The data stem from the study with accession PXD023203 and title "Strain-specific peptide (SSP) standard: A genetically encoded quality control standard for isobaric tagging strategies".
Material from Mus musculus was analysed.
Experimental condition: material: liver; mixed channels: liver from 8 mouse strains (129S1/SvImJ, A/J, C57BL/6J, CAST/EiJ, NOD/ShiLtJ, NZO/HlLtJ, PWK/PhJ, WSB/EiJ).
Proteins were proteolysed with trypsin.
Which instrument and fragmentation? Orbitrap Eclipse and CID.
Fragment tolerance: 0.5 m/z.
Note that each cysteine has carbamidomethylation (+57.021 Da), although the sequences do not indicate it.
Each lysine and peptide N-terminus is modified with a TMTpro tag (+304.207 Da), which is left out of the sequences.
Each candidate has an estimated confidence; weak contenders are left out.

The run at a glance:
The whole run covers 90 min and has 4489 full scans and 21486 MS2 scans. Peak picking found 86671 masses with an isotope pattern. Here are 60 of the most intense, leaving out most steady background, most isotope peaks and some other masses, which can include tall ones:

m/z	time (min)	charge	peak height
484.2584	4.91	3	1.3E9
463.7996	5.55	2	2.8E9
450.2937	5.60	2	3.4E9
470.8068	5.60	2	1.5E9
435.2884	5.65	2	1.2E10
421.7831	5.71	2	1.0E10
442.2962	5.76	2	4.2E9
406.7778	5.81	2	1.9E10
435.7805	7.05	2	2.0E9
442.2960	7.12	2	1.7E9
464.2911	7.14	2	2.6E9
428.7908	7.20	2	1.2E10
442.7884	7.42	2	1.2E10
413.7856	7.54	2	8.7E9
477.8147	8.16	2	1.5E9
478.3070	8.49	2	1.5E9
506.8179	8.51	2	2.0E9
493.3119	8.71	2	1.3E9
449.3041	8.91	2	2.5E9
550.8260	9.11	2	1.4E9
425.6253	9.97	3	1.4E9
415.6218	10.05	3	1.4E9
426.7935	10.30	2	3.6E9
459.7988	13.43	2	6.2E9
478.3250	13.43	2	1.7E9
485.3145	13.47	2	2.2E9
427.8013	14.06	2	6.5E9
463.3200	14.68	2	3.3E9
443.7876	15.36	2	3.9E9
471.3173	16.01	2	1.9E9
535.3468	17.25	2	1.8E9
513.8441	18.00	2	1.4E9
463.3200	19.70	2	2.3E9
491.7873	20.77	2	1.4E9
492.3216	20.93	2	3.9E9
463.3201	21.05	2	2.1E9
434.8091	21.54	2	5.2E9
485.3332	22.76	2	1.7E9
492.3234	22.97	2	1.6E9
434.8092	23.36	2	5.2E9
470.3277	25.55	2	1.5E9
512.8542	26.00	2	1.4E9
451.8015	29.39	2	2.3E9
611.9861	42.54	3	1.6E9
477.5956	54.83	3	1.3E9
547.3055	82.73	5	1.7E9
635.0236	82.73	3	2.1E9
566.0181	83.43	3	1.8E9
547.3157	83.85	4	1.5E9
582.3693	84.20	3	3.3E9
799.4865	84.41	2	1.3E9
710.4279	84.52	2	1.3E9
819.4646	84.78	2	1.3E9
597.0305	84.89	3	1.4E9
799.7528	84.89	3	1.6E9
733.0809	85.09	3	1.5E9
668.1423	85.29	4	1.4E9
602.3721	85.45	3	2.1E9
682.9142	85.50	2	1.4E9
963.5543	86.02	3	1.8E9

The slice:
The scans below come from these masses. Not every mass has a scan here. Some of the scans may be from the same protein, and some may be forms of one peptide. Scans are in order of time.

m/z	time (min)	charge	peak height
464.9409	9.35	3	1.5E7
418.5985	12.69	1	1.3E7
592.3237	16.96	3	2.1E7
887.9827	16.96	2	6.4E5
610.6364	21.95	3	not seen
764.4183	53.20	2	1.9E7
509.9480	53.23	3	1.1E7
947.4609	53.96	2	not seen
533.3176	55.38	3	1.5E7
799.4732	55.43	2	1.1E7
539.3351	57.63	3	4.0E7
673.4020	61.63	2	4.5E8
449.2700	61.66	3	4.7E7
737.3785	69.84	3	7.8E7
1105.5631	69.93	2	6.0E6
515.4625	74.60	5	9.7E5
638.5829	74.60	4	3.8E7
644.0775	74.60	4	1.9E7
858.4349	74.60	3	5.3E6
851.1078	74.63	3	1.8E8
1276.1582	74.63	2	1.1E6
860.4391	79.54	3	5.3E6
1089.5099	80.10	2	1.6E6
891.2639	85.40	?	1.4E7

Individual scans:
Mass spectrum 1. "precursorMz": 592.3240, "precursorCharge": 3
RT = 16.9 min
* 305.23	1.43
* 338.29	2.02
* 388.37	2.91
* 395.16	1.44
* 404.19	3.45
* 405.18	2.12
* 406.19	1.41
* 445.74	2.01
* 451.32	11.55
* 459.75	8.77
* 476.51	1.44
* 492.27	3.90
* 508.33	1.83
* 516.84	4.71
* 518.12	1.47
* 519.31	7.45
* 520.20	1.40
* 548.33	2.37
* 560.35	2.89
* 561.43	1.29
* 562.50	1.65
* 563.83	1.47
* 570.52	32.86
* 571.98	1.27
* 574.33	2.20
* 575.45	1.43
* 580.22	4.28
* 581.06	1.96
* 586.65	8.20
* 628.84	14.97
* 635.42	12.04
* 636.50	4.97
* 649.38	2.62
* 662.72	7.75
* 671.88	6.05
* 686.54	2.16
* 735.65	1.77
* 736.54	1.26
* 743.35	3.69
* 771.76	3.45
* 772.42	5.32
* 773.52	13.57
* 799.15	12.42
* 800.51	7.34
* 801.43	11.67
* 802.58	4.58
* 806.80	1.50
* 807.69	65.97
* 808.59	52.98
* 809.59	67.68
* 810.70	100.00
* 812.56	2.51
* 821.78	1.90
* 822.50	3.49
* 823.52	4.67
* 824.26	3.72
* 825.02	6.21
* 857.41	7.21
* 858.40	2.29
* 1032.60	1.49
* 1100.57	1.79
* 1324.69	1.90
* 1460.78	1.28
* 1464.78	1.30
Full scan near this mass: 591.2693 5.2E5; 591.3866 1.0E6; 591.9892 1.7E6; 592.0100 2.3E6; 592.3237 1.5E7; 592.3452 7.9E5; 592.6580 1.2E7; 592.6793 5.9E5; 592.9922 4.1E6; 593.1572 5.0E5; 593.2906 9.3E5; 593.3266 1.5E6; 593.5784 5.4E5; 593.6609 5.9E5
Matched peaks: y1 +K 451.32, y2 +E 580.22, y3 +Y 743.35, y4 +N 857.41, y6 +NE 1100.57, y7²⁺ +R 628.84, y8²⁺ +D 686.54, b1 +V 404.19, b2 +D 519.31, b3²⁺ +R 338.29, b5²⁺ +NE 459.75, b6 +N 1032.60, b6²⁺ 516.84, b8 +YE 1324.69, b8²⁺ 662.72, b4-NH3 772.42, p-H2O³⁺ 586.65, b2 iso1 520.20, y2 iso1 581.06, y4 iso1 858.40
Peptide call: VDRNENYEK
ID confidence: 90%
Runners-up: -

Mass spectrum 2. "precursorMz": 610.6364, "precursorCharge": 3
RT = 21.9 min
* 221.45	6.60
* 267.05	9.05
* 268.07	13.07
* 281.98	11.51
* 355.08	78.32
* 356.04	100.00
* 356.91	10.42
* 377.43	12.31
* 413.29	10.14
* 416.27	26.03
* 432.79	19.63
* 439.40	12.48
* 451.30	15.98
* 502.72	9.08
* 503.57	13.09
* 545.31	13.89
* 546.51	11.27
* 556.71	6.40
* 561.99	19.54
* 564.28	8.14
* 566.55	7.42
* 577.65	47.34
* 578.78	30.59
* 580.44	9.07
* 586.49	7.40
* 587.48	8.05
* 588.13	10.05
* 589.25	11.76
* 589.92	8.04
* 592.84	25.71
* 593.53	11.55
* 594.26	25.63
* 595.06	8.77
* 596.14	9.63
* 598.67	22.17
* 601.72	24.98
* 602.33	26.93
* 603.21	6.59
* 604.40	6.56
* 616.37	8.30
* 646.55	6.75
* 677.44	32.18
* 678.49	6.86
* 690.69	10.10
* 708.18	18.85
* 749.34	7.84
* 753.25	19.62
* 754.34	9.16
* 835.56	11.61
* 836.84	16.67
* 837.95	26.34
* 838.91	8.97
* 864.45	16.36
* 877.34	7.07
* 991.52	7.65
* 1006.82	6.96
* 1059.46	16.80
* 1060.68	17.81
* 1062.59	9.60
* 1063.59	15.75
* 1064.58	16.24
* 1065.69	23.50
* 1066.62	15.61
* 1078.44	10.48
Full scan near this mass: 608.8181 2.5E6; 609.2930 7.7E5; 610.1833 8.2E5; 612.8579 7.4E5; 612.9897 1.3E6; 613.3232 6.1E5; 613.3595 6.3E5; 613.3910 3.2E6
Matched peaks: y4 416.27, y5 +E 545.31, y6 +A 616.37, y7 +H 753.25, y7²⁺ 377.43, y11²⁺ 577.65, b4 677.44, b6 +AE 877.34, b7²⁺ +E 503.57, b11²⁺ 708.18, b8-H2O 1059.46, b4 iso1 678.49, y7 iso1 754.34
Peptide call: DAADAEEAHAEGLAR
ID confidence: 99%
Runners-up: -

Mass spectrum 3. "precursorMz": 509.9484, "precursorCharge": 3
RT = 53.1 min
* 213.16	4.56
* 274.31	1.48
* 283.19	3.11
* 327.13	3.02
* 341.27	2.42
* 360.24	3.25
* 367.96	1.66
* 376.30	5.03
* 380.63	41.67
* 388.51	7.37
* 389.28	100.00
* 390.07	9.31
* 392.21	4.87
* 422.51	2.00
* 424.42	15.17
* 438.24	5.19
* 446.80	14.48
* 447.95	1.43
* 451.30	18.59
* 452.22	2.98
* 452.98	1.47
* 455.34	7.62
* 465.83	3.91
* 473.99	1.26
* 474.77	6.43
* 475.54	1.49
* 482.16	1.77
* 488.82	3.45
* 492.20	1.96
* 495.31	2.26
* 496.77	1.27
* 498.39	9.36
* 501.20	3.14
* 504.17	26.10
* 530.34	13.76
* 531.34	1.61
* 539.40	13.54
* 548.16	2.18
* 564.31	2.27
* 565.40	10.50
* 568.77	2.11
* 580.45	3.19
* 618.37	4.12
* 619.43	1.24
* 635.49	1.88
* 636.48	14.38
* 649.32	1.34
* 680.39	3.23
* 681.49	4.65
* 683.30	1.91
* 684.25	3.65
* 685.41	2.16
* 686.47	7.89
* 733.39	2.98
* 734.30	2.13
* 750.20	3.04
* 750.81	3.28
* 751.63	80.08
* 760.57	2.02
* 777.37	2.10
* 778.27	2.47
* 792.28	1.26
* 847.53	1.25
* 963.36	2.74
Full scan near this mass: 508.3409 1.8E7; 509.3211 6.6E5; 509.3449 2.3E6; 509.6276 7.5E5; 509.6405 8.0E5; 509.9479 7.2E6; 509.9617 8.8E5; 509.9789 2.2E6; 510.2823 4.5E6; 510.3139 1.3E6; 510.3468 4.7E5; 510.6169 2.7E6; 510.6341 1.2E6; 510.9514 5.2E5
Matched peaks: y1 +K 451.30, y2 +N 565.40, y3 +D 680.39, y4 +P 777.37, y4²⁺ 389.28, y5²⁺ +D 446.80, y7²⁺ +PF 568.77, b1 +S 392.21, b3 +PF 636.48, b4 +D 751.63, b4²⁺ 376.30, b6 +PD 963.36, b7²⁺ +N 539.40, b3-H2O 618.37, b4-H2O 733.39, b7-H2O²⁺ 530.34, y4-H2O²⁺ or y4-NH3²⁺ 380.63, p-H2O³⁺ 504.17, y1 iso1 452.22, b3-H2O iso1 619.43
Peptide call: SPFDPDNK
ID confidence: 99%
Runners-up: -

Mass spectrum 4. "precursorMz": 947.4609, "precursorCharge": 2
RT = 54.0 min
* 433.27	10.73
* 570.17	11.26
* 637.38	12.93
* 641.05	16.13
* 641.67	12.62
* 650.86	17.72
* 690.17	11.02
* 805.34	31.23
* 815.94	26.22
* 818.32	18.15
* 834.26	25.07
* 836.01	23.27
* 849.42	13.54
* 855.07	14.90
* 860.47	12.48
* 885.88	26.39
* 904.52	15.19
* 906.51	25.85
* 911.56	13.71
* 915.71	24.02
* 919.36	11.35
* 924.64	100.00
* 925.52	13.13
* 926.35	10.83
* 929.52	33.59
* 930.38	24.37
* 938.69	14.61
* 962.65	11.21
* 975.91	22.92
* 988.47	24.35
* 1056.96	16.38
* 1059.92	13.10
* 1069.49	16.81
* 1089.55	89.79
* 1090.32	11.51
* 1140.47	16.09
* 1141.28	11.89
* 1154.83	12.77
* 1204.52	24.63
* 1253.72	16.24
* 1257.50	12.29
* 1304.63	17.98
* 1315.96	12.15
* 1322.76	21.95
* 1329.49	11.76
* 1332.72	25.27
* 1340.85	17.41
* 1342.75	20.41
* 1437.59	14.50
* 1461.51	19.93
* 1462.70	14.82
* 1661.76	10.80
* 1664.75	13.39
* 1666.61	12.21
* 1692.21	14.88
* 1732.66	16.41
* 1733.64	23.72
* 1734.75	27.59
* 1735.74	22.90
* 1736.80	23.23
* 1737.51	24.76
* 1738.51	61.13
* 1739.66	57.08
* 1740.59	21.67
Matched peaks: y8 988.47, y9 +T 1089.55, y10 +D 1204.52, y11 +Q 1332.72, b1 +Q 433.27, b4 +EQD 805.34, b5 +T 906.51, b6 +Y 1069.49, b7 +A 1140.47, b8 +L 1253.72, b9-H2O 1322.76, p-H2O²⁺ 938.69, b7 iso1 1141.28
Peptide call: QEQDTYALSS[Formyl]YTR
ID confidence: 45%
Runners-up: QEQDTYALSSYT[Formyl]R (confidence 25%); QEQDTYALS[Formyl]SYTR (confidence 20%)
The site of the modification is ambiguous.

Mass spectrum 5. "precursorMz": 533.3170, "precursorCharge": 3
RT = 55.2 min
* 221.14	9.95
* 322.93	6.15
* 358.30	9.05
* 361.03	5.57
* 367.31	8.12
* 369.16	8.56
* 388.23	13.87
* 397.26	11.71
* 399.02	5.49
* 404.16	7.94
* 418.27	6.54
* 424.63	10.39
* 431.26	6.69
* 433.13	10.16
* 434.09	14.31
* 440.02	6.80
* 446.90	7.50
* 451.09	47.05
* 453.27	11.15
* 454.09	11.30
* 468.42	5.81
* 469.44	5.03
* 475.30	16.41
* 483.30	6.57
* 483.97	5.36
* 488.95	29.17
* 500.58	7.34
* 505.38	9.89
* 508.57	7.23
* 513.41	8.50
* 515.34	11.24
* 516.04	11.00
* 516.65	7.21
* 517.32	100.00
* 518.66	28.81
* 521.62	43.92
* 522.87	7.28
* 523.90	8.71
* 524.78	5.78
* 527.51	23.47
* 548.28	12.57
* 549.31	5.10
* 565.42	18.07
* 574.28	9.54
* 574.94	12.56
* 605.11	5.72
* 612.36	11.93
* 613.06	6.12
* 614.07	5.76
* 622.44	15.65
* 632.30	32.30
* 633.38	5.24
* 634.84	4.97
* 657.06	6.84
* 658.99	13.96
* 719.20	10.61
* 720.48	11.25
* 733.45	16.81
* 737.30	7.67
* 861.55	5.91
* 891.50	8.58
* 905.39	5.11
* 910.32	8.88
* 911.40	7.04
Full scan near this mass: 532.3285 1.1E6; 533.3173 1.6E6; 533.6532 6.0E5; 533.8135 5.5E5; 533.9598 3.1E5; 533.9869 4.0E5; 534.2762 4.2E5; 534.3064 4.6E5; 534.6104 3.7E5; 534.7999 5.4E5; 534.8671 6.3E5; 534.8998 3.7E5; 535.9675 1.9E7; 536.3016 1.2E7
Matched peaks: y1 +K 451.09, y2 +N 565.42, y3 +G 622.44, y4 +D 737.30, y4²⁺ 369.16, y5²⁺ +Q 433.13, y6²⁺ +T 483.97, b1 +L 418.27, b3 +TI 632.30, b4 +T 733.45, b4²⁺ 367.31, b5 +Q 861.55, b5²⁺ 431.26, b6²⁺ +D 488.95, b7²⁺ +G 517.32, b8²⁺ +N 574.28, y2-NH3 548.28, b4-H2O²⁺ 358.30, p-H2O³⁺ 527.51, y2-NH3 iso1 549.31, b3 iso1 633.38
Peptide call: LTITQDGNK
ID confidence: 99%
Runners-up: -

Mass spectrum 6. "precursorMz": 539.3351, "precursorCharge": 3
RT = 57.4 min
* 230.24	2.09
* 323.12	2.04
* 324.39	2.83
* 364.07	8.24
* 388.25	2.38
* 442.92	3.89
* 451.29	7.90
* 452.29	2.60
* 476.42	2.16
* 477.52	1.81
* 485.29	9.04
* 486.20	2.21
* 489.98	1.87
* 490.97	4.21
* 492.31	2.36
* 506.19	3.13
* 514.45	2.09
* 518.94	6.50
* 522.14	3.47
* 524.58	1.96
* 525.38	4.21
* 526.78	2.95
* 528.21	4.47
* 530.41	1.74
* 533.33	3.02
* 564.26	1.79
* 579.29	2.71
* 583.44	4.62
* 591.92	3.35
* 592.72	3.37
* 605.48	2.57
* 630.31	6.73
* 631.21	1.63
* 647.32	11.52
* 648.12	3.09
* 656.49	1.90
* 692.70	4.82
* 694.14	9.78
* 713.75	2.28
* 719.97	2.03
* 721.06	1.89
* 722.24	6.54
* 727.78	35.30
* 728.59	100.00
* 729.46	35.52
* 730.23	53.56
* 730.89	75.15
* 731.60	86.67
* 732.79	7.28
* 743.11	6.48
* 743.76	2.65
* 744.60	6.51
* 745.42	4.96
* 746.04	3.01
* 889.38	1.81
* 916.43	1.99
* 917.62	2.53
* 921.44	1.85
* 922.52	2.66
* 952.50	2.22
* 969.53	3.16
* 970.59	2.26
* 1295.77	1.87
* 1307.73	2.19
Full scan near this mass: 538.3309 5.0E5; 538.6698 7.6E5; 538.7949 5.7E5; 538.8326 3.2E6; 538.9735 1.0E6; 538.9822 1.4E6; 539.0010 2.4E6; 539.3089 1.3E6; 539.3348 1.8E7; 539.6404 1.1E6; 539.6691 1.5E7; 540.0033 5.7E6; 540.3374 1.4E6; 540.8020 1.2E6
Matched peaks: y1 +K 451.29, y4²⁺ +QPV 388.25, b7²⁺ 583.44, b3-H2O²⁺ or b3-NH3²⁺ 364.07, y6²⁺ or b5²⁺ 485.29, y3 or b2 647.32, y1 iso1 452.29
Peptide call: WRPPQPVK
ID confidence: 70%
Runners-up: -

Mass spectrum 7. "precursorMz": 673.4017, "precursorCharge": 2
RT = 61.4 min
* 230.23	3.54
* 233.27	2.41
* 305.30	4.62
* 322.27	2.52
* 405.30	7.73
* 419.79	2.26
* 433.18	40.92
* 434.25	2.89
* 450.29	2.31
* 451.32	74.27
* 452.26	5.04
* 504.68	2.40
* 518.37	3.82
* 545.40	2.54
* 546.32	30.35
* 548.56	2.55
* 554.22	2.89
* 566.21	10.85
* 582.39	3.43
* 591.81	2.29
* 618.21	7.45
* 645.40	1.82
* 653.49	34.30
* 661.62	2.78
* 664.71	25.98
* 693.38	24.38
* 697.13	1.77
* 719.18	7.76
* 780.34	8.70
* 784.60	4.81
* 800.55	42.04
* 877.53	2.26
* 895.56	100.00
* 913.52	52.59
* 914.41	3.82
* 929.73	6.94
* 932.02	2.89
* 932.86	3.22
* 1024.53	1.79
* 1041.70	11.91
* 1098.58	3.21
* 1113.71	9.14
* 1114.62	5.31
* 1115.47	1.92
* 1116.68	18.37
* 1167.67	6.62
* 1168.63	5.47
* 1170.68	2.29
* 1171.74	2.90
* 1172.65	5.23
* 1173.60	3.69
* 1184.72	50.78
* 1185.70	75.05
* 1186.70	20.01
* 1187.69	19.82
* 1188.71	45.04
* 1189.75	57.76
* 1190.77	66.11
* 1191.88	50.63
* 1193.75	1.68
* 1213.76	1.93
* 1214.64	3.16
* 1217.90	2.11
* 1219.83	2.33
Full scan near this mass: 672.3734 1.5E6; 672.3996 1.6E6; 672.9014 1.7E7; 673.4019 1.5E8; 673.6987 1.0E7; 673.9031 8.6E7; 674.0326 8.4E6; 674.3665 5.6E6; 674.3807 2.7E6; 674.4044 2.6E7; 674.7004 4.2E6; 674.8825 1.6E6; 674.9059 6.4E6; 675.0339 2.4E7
Matched peaks: y1 +K 451.32, y2 +D 566.21, y3 +S 653.49, b4 693.38, b5 +S 780.34, b6 +D 895.56, y1-H2O 433.18, p-H2O²⁺ 664.71
Peptide call: FIAGSDK
ID confidence: 85%
Runners-up: -

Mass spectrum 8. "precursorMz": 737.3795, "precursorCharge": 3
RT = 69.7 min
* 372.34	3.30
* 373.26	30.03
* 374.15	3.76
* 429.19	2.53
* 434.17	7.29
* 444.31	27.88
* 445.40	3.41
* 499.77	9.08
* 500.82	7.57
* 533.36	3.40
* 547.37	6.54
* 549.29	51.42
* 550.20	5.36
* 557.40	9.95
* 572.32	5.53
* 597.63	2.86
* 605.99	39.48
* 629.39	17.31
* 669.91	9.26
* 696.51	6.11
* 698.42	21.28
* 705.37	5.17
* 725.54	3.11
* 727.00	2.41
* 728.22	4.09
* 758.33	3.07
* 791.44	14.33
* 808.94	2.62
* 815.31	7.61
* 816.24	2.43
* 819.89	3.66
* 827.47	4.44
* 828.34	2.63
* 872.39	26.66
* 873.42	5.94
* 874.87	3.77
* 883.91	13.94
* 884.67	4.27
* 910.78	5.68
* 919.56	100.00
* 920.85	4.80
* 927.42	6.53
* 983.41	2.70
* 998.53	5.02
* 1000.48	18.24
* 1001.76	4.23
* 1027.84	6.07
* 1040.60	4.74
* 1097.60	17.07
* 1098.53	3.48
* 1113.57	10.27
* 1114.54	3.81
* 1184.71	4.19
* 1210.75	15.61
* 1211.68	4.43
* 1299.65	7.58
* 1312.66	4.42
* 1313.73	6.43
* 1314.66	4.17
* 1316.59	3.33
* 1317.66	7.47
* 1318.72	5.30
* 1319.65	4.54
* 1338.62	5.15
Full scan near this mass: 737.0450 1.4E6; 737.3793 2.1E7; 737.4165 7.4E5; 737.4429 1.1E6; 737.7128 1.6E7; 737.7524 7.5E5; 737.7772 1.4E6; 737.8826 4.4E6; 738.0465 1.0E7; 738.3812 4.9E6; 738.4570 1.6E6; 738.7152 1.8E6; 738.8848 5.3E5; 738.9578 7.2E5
Matched peaks: y3 +PTR 373.26, y4 +A 444.31, y5 +Q 572.32, y6 +G 629.39, y7 +E 758.33, y9 +GG 872.39, y10 +Q 1000.48, y11 +I 1113.57, y11²⁺ 557.40, b2 +EV 533.36, b3 +Y 696.51, b4 +M 827.47, b6 +GN 998.53, b6²⁺ 499.77, b7 +V 1097.60, b7²⁺ 549.29, b8 +I 1210.75, b8²⁺ 605.99, b9²⁺ +Q 669.91, b10²⁺ +G 698.42, b11²⁺ +G 727.00, b12²⁺ +E 791.44, b13²⁺ +G 819.89, b14²⁺ +Q 883.91, b15²⁺ +A 919.56, y3 iso1 374.15, y4 iso1 445.40, b4 iso1 828.34, y9 iso1 873.42, b7 iso1 1098.53, y11 iso1 1114.54, b8 iso1 1211.68
Peptide call: EVYMGNVIQGGEGQAPTR
ID confidence: 99%
Runners-up: -

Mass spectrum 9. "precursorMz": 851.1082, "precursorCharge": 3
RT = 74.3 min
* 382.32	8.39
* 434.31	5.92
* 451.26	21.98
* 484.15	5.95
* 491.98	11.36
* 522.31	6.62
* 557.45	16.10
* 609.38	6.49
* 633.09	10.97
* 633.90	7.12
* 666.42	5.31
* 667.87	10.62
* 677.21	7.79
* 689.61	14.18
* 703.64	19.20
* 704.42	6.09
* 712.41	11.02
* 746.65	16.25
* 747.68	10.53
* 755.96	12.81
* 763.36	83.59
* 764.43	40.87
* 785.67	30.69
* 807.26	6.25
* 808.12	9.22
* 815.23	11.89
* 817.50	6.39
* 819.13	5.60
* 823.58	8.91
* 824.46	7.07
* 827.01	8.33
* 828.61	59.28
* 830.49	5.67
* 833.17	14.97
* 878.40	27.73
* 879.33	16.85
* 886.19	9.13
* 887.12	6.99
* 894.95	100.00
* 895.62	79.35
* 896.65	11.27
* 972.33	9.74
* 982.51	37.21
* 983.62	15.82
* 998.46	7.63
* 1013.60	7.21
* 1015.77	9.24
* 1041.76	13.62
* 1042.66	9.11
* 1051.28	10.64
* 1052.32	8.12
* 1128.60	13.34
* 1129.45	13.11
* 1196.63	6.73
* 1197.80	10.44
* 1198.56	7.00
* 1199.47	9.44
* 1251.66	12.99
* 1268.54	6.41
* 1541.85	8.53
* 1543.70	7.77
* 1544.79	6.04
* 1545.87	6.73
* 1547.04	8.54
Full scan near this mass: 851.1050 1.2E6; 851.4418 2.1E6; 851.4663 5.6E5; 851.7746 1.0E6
Matched peaks: y1 +K 451.26, y2 +A 522.31, y3 +S 609.38, y4 +G 666.42, y5 +P 763.36, y5²⁺ 382.32, y6 +D 878.40, y8 +SY 1128.60, y9 +A 1199.47, y12²⁺ +PWS 785.67, y16²⁺ 998.46, b2 +HD 557.45, b6 982.51, b6²⁺ 491.98, b9²⁺ +PWS 677.21, b10²⁺ +A 712.41, b11²⁺ +S 755.96, b13²⁺ +YD 894.95, b15²⁺ +PG 972.33, b16²⁺ +S 1015.77, b17²⁺ +A 1051.28, y1-NH3 434.31, y10-H2O 1268.54, b9-H2O²⁺ 667.87, b10-H2O²⁺ 703.64, b12-H2O²⁺ 828.61, b13-H2O²⁺ 886.19, y5 iso1 764.43, y6 iso1 879.33, b6 iso1 983.62
Peptide call: HDPSLQPWSASYDPGSAK
ID confidence: 99%
Runners-up: -

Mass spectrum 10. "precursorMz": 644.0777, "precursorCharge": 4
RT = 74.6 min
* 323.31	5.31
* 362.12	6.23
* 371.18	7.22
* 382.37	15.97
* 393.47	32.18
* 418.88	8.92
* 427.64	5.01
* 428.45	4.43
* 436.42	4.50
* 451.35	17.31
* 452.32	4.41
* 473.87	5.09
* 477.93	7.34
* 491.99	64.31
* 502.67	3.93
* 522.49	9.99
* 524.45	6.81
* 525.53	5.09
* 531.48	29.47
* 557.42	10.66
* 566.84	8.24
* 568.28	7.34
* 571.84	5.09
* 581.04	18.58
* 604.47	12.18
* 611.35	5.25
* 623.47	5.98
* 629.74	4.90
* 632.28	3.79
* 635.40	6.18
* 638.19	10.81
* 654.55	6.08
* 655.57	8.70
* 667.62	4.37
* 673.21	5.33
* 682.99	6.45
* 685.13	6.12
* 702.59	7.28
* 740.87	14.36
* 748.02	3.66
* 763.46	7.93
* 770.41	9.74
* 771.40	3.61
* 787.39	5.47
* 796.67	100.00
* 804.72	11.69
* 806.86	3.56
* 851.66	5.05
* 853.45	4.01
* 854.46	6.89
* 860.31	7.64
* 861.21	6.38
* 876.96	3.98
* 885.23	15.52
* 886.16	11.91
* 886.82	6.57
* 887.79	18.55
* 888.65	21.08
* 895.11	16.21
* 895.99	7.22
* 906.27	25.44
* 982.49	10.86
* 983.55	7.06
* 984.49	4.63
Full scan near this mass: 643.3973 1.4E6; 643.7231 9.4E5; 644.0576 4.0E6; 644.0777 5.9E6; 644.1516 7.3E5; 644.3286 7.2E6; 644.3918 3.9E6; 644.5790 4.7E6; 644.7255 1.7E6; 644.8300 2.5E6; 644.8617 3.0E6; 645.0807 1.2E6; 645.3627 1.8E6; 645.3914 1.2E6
Compared with scan 9, this peptide measures about 21.98 Da heavier. Shared peaks include that scan's b2, b6, b6²⁺, y1, y2, y5 and y5²⁺. Shifted by that mass, divided by the ion's charge: scan 9's b13²⁺ to 906.27, y12²⁺ to 796.67.
Matched peaks: y1 +K 451.35, y2 +A 522.49, y5 +PGS 763.46, y5²⁺ 382.37, y9²⁺ 611.35, y12²⁺ +PWS 796.67, b2 +HD 557.42, b5 +PSL 854.46, b6 +Q 982.49, b6²⁺ 491.99, b13²⁺ 906.27, y1 iso1 452.32, b6 iso1 983.55
Peptide call: HDPSLQPWSASYDPGSAK + a sodium ion in place of a proton (+21.982 Da) (site open)
ID confidence: 90%
Runners-up: -

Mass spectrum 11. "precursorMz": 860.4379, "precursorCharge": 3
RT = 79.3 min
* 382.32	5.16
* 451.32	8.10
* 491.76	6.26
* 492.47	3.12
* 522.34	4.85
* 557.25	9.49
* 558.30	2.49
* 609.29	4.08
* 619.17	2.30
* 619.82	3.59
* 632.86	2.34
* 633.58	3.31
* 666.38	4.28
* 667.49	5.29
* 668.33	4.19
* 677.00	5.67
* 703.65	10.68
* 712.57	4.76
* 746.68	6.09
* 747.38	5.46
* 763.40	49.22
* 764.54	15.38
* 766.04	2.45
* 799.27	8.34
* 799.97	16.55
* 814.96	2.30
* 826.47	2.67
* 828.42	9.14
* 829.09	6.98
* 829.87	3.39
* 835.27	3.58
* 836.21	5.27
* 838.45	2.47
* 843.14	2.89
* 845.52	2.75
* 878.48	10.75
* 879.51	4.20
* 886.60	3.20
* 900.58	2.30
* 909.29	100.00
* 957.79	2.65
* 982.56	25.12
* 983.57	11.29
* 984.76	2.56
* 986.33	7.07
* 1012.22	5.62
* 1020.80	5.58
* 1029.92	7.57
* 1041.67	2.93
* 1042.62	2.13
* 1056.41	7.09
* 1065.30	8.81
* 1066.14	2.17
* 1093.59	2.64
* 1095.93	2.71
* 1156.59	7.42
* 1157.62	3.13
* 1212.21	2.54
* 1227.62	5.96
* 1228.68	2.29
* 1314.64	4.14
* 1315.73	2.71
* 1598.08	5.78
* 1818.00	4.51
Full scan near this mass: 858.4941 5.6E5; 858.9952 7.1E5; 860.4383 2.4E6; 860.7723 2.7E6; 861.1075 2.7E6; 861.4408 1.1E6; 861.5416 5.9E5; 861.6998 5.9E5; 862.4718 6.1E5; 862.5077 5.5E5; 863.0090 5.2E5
Against scan 9, this peptide measures about 27.99 Da heavier. Recurring here: scan 9's b10²⁺, y1, y2, y3, y4, y5, y5²⁺ and y6. Moved by the same mass, divided by the ion's charge: that scan's b13²⁺ to 909.29, b17²⁺ to 1065.30, y8 to 1156.59, y9 to 1227.62, y12²⁺ to 799.27.
Matched peaks: y1 +K 451.32, y2 +A 522.34, y3 +S 609.29, y4 +G 666.38, y5 +P 763.40, y5²⁺ 382.32, y6 +D 878.48, y7 +Y 1041.67, y8 +S[Formyl] 1156.59, y9 +A 1227.62, y10 +S 1314.64, y12²⁺ +PW 799.27, y16²⁺ 1012.22, b2 +HD 557.25, b6 982.56, b6²⁺ 491.76, b9²⁺ +PWS 677.00, b10²⁺ +A 712.57, b13²⁺ +S[Formyl]YD 909.29, b17²⁺ 1065.30, b10-H2O²⁺ 703.65, a5 826.47, b2 iso1 558.30, y5 iso1 764.54, y6 iso1 879.51, b6 iso1 983.57, y7 iso1 1042.62, y8 iso1 1157.62, y9 iso1 1228.68, y10 iso1 1315.73
Peptide call: HDPSLQPWSAS[Formyl]YDPGSAK
ID confidence: 90%
Runners-up: -

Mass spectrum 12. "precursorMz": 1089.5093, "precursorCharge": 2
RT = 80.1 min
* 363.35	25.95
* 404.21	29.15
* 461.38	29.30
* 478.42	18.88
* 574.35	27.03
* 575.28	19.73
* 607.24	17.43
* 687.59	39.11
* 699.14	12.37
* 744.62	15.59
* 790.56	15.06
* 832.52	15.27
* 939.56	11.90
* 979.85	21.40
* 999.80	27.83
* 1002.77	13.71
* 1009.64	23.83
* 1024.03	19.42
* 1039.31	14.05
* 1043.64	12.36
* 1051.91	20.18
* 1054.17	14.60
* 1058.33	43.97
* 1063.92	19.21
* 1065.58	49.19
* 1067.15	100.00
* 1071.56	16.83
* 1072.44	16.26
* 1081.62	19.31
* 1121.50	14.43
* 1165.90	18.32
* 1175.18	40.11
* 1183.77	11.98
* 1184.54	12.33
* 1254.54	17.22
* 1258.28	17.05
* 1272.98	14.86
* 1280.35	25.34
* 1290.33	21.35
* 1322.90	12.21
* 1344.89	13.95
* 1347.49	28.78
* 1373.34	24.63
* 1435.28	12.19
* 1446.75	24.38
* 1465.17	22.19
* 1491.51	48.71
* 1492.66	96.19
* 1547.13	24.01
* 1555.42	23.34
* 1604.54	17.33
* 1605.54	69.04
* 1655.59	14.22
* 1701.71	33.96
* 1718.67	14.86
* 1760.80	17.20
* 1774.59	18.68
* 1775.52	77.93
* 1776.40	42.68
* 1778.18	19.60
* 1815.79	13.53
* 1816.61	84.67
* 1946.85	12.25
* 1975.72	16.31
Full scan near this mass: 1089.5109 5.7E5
Matched peaks: y3 +MGR 363.35, y4 +D 478.42, y5 +E 607.24, y9 1058.33, y11 +CT[Formyl] 1347.49, y13 +GS 1491.51, y14 +I 1604.54, y16 +GL 1774.59, b1 +V 404.21, b2 +G 461.38, b3 +L 574.35, b4 +I 687.59, b5 +G 744.62, b14 1815.79, b15 +M 1946.85
Peptide call: VGLIGSCT[Formyl]NSSYEDMGR
ID confidence: 55%
Runners-up: VGLIGSCTNS[Formyl]SYEDMGR (confidence 10%); VGLIGSCTNSS[Formyl]YEDMGR (confidence 10%); VGLIGS[Formyl]CTNSSYEDMGR (confidence 10%)
The site of the modification is ambiguous.

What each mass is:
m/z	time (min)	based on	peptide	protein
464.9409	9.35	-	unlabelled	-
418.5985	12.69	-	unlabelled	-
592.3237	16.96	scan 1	VDRNENYEK	Fabp2
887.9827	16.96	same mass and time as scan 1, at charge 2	VDRNENYEK	Fabp2
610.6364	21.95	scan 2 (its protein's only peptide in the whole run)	DAADAEEAHAEGLAR	Pja1 (rests on one peptide)
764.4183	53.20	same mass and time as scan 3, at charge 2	SPFDPDNK	Sardh
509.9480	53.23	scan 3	SPFDPDNK	Sardh
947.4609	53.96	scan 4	QEQDTYALSS[Formyl]YTR (site uncertain)	Acat1
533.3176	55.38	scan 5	LTITQDGNK	Fabp2
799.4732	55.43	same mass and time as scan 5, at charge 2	LTITQDGNK	Fabp2
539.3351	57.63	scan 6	WRPPQPVK (uncertain)	Ca3, if the peptide is right
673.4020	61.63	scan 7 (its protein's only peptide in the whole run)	FIAGSDK	Cfap57 (rests on one peptide)
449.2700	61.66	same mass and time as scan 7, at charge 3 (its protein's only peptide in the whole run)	FIAGSDK	Cfap57 (rests on one peptide)
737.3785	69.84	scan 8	EVYMGNVIQGGEGQAPTR	Acat1
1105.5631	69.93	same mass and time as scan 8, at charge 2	EVYMGNVIQGGEGQAPTR	Acat1
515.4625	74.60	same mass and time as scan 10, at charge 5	HDPSLQPWSASYDPGSAK plus a sodium ion in place of a proton (+21.982 Da), site not determined	Ca3
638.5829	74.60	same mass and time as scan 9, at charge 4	HDPSLQPWSASYDPGSAK	Ca3
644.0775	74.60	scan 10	HDPSLQPWSASYDPGSAK + a sodium ion in place of a proton (+21.982 Da) (site open)	Ca3
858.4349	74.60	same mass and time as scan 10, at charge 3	HDPSLQPWSASYDPGSAK plus a sodium ion in place of a proton (+21.982 Da), site not determined	Ca3
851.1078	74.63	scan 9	HDPSLQPWSASYDPGSAK	Ca3
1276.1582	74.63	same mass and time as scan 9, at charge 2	HDPSLQPWSASYDPGSAK	Ca3
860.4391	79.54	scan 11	HDPSLQPWSAS[Formyl]YDPGSAK	Ca3
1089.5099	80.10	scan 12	VGLIGSCT[Formyl]NSSYEDMGR (site uncertain)	Aco2
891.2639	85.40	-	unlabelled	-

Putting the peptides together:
- Scans 1 and 5: 2 peptides of Fatty acid-binding protein, intestinal (Fabp2, P55050). These scans cover residues 9-17 and 39-47 of its 132 residues.
- Scans 4 and 8: 2 peptides of Acetyl-CoA acetyltransferase, mitochondrial (Acat1, Q8QZT1). These scans cover residues 85-102 and 206-218 of its 424 residues.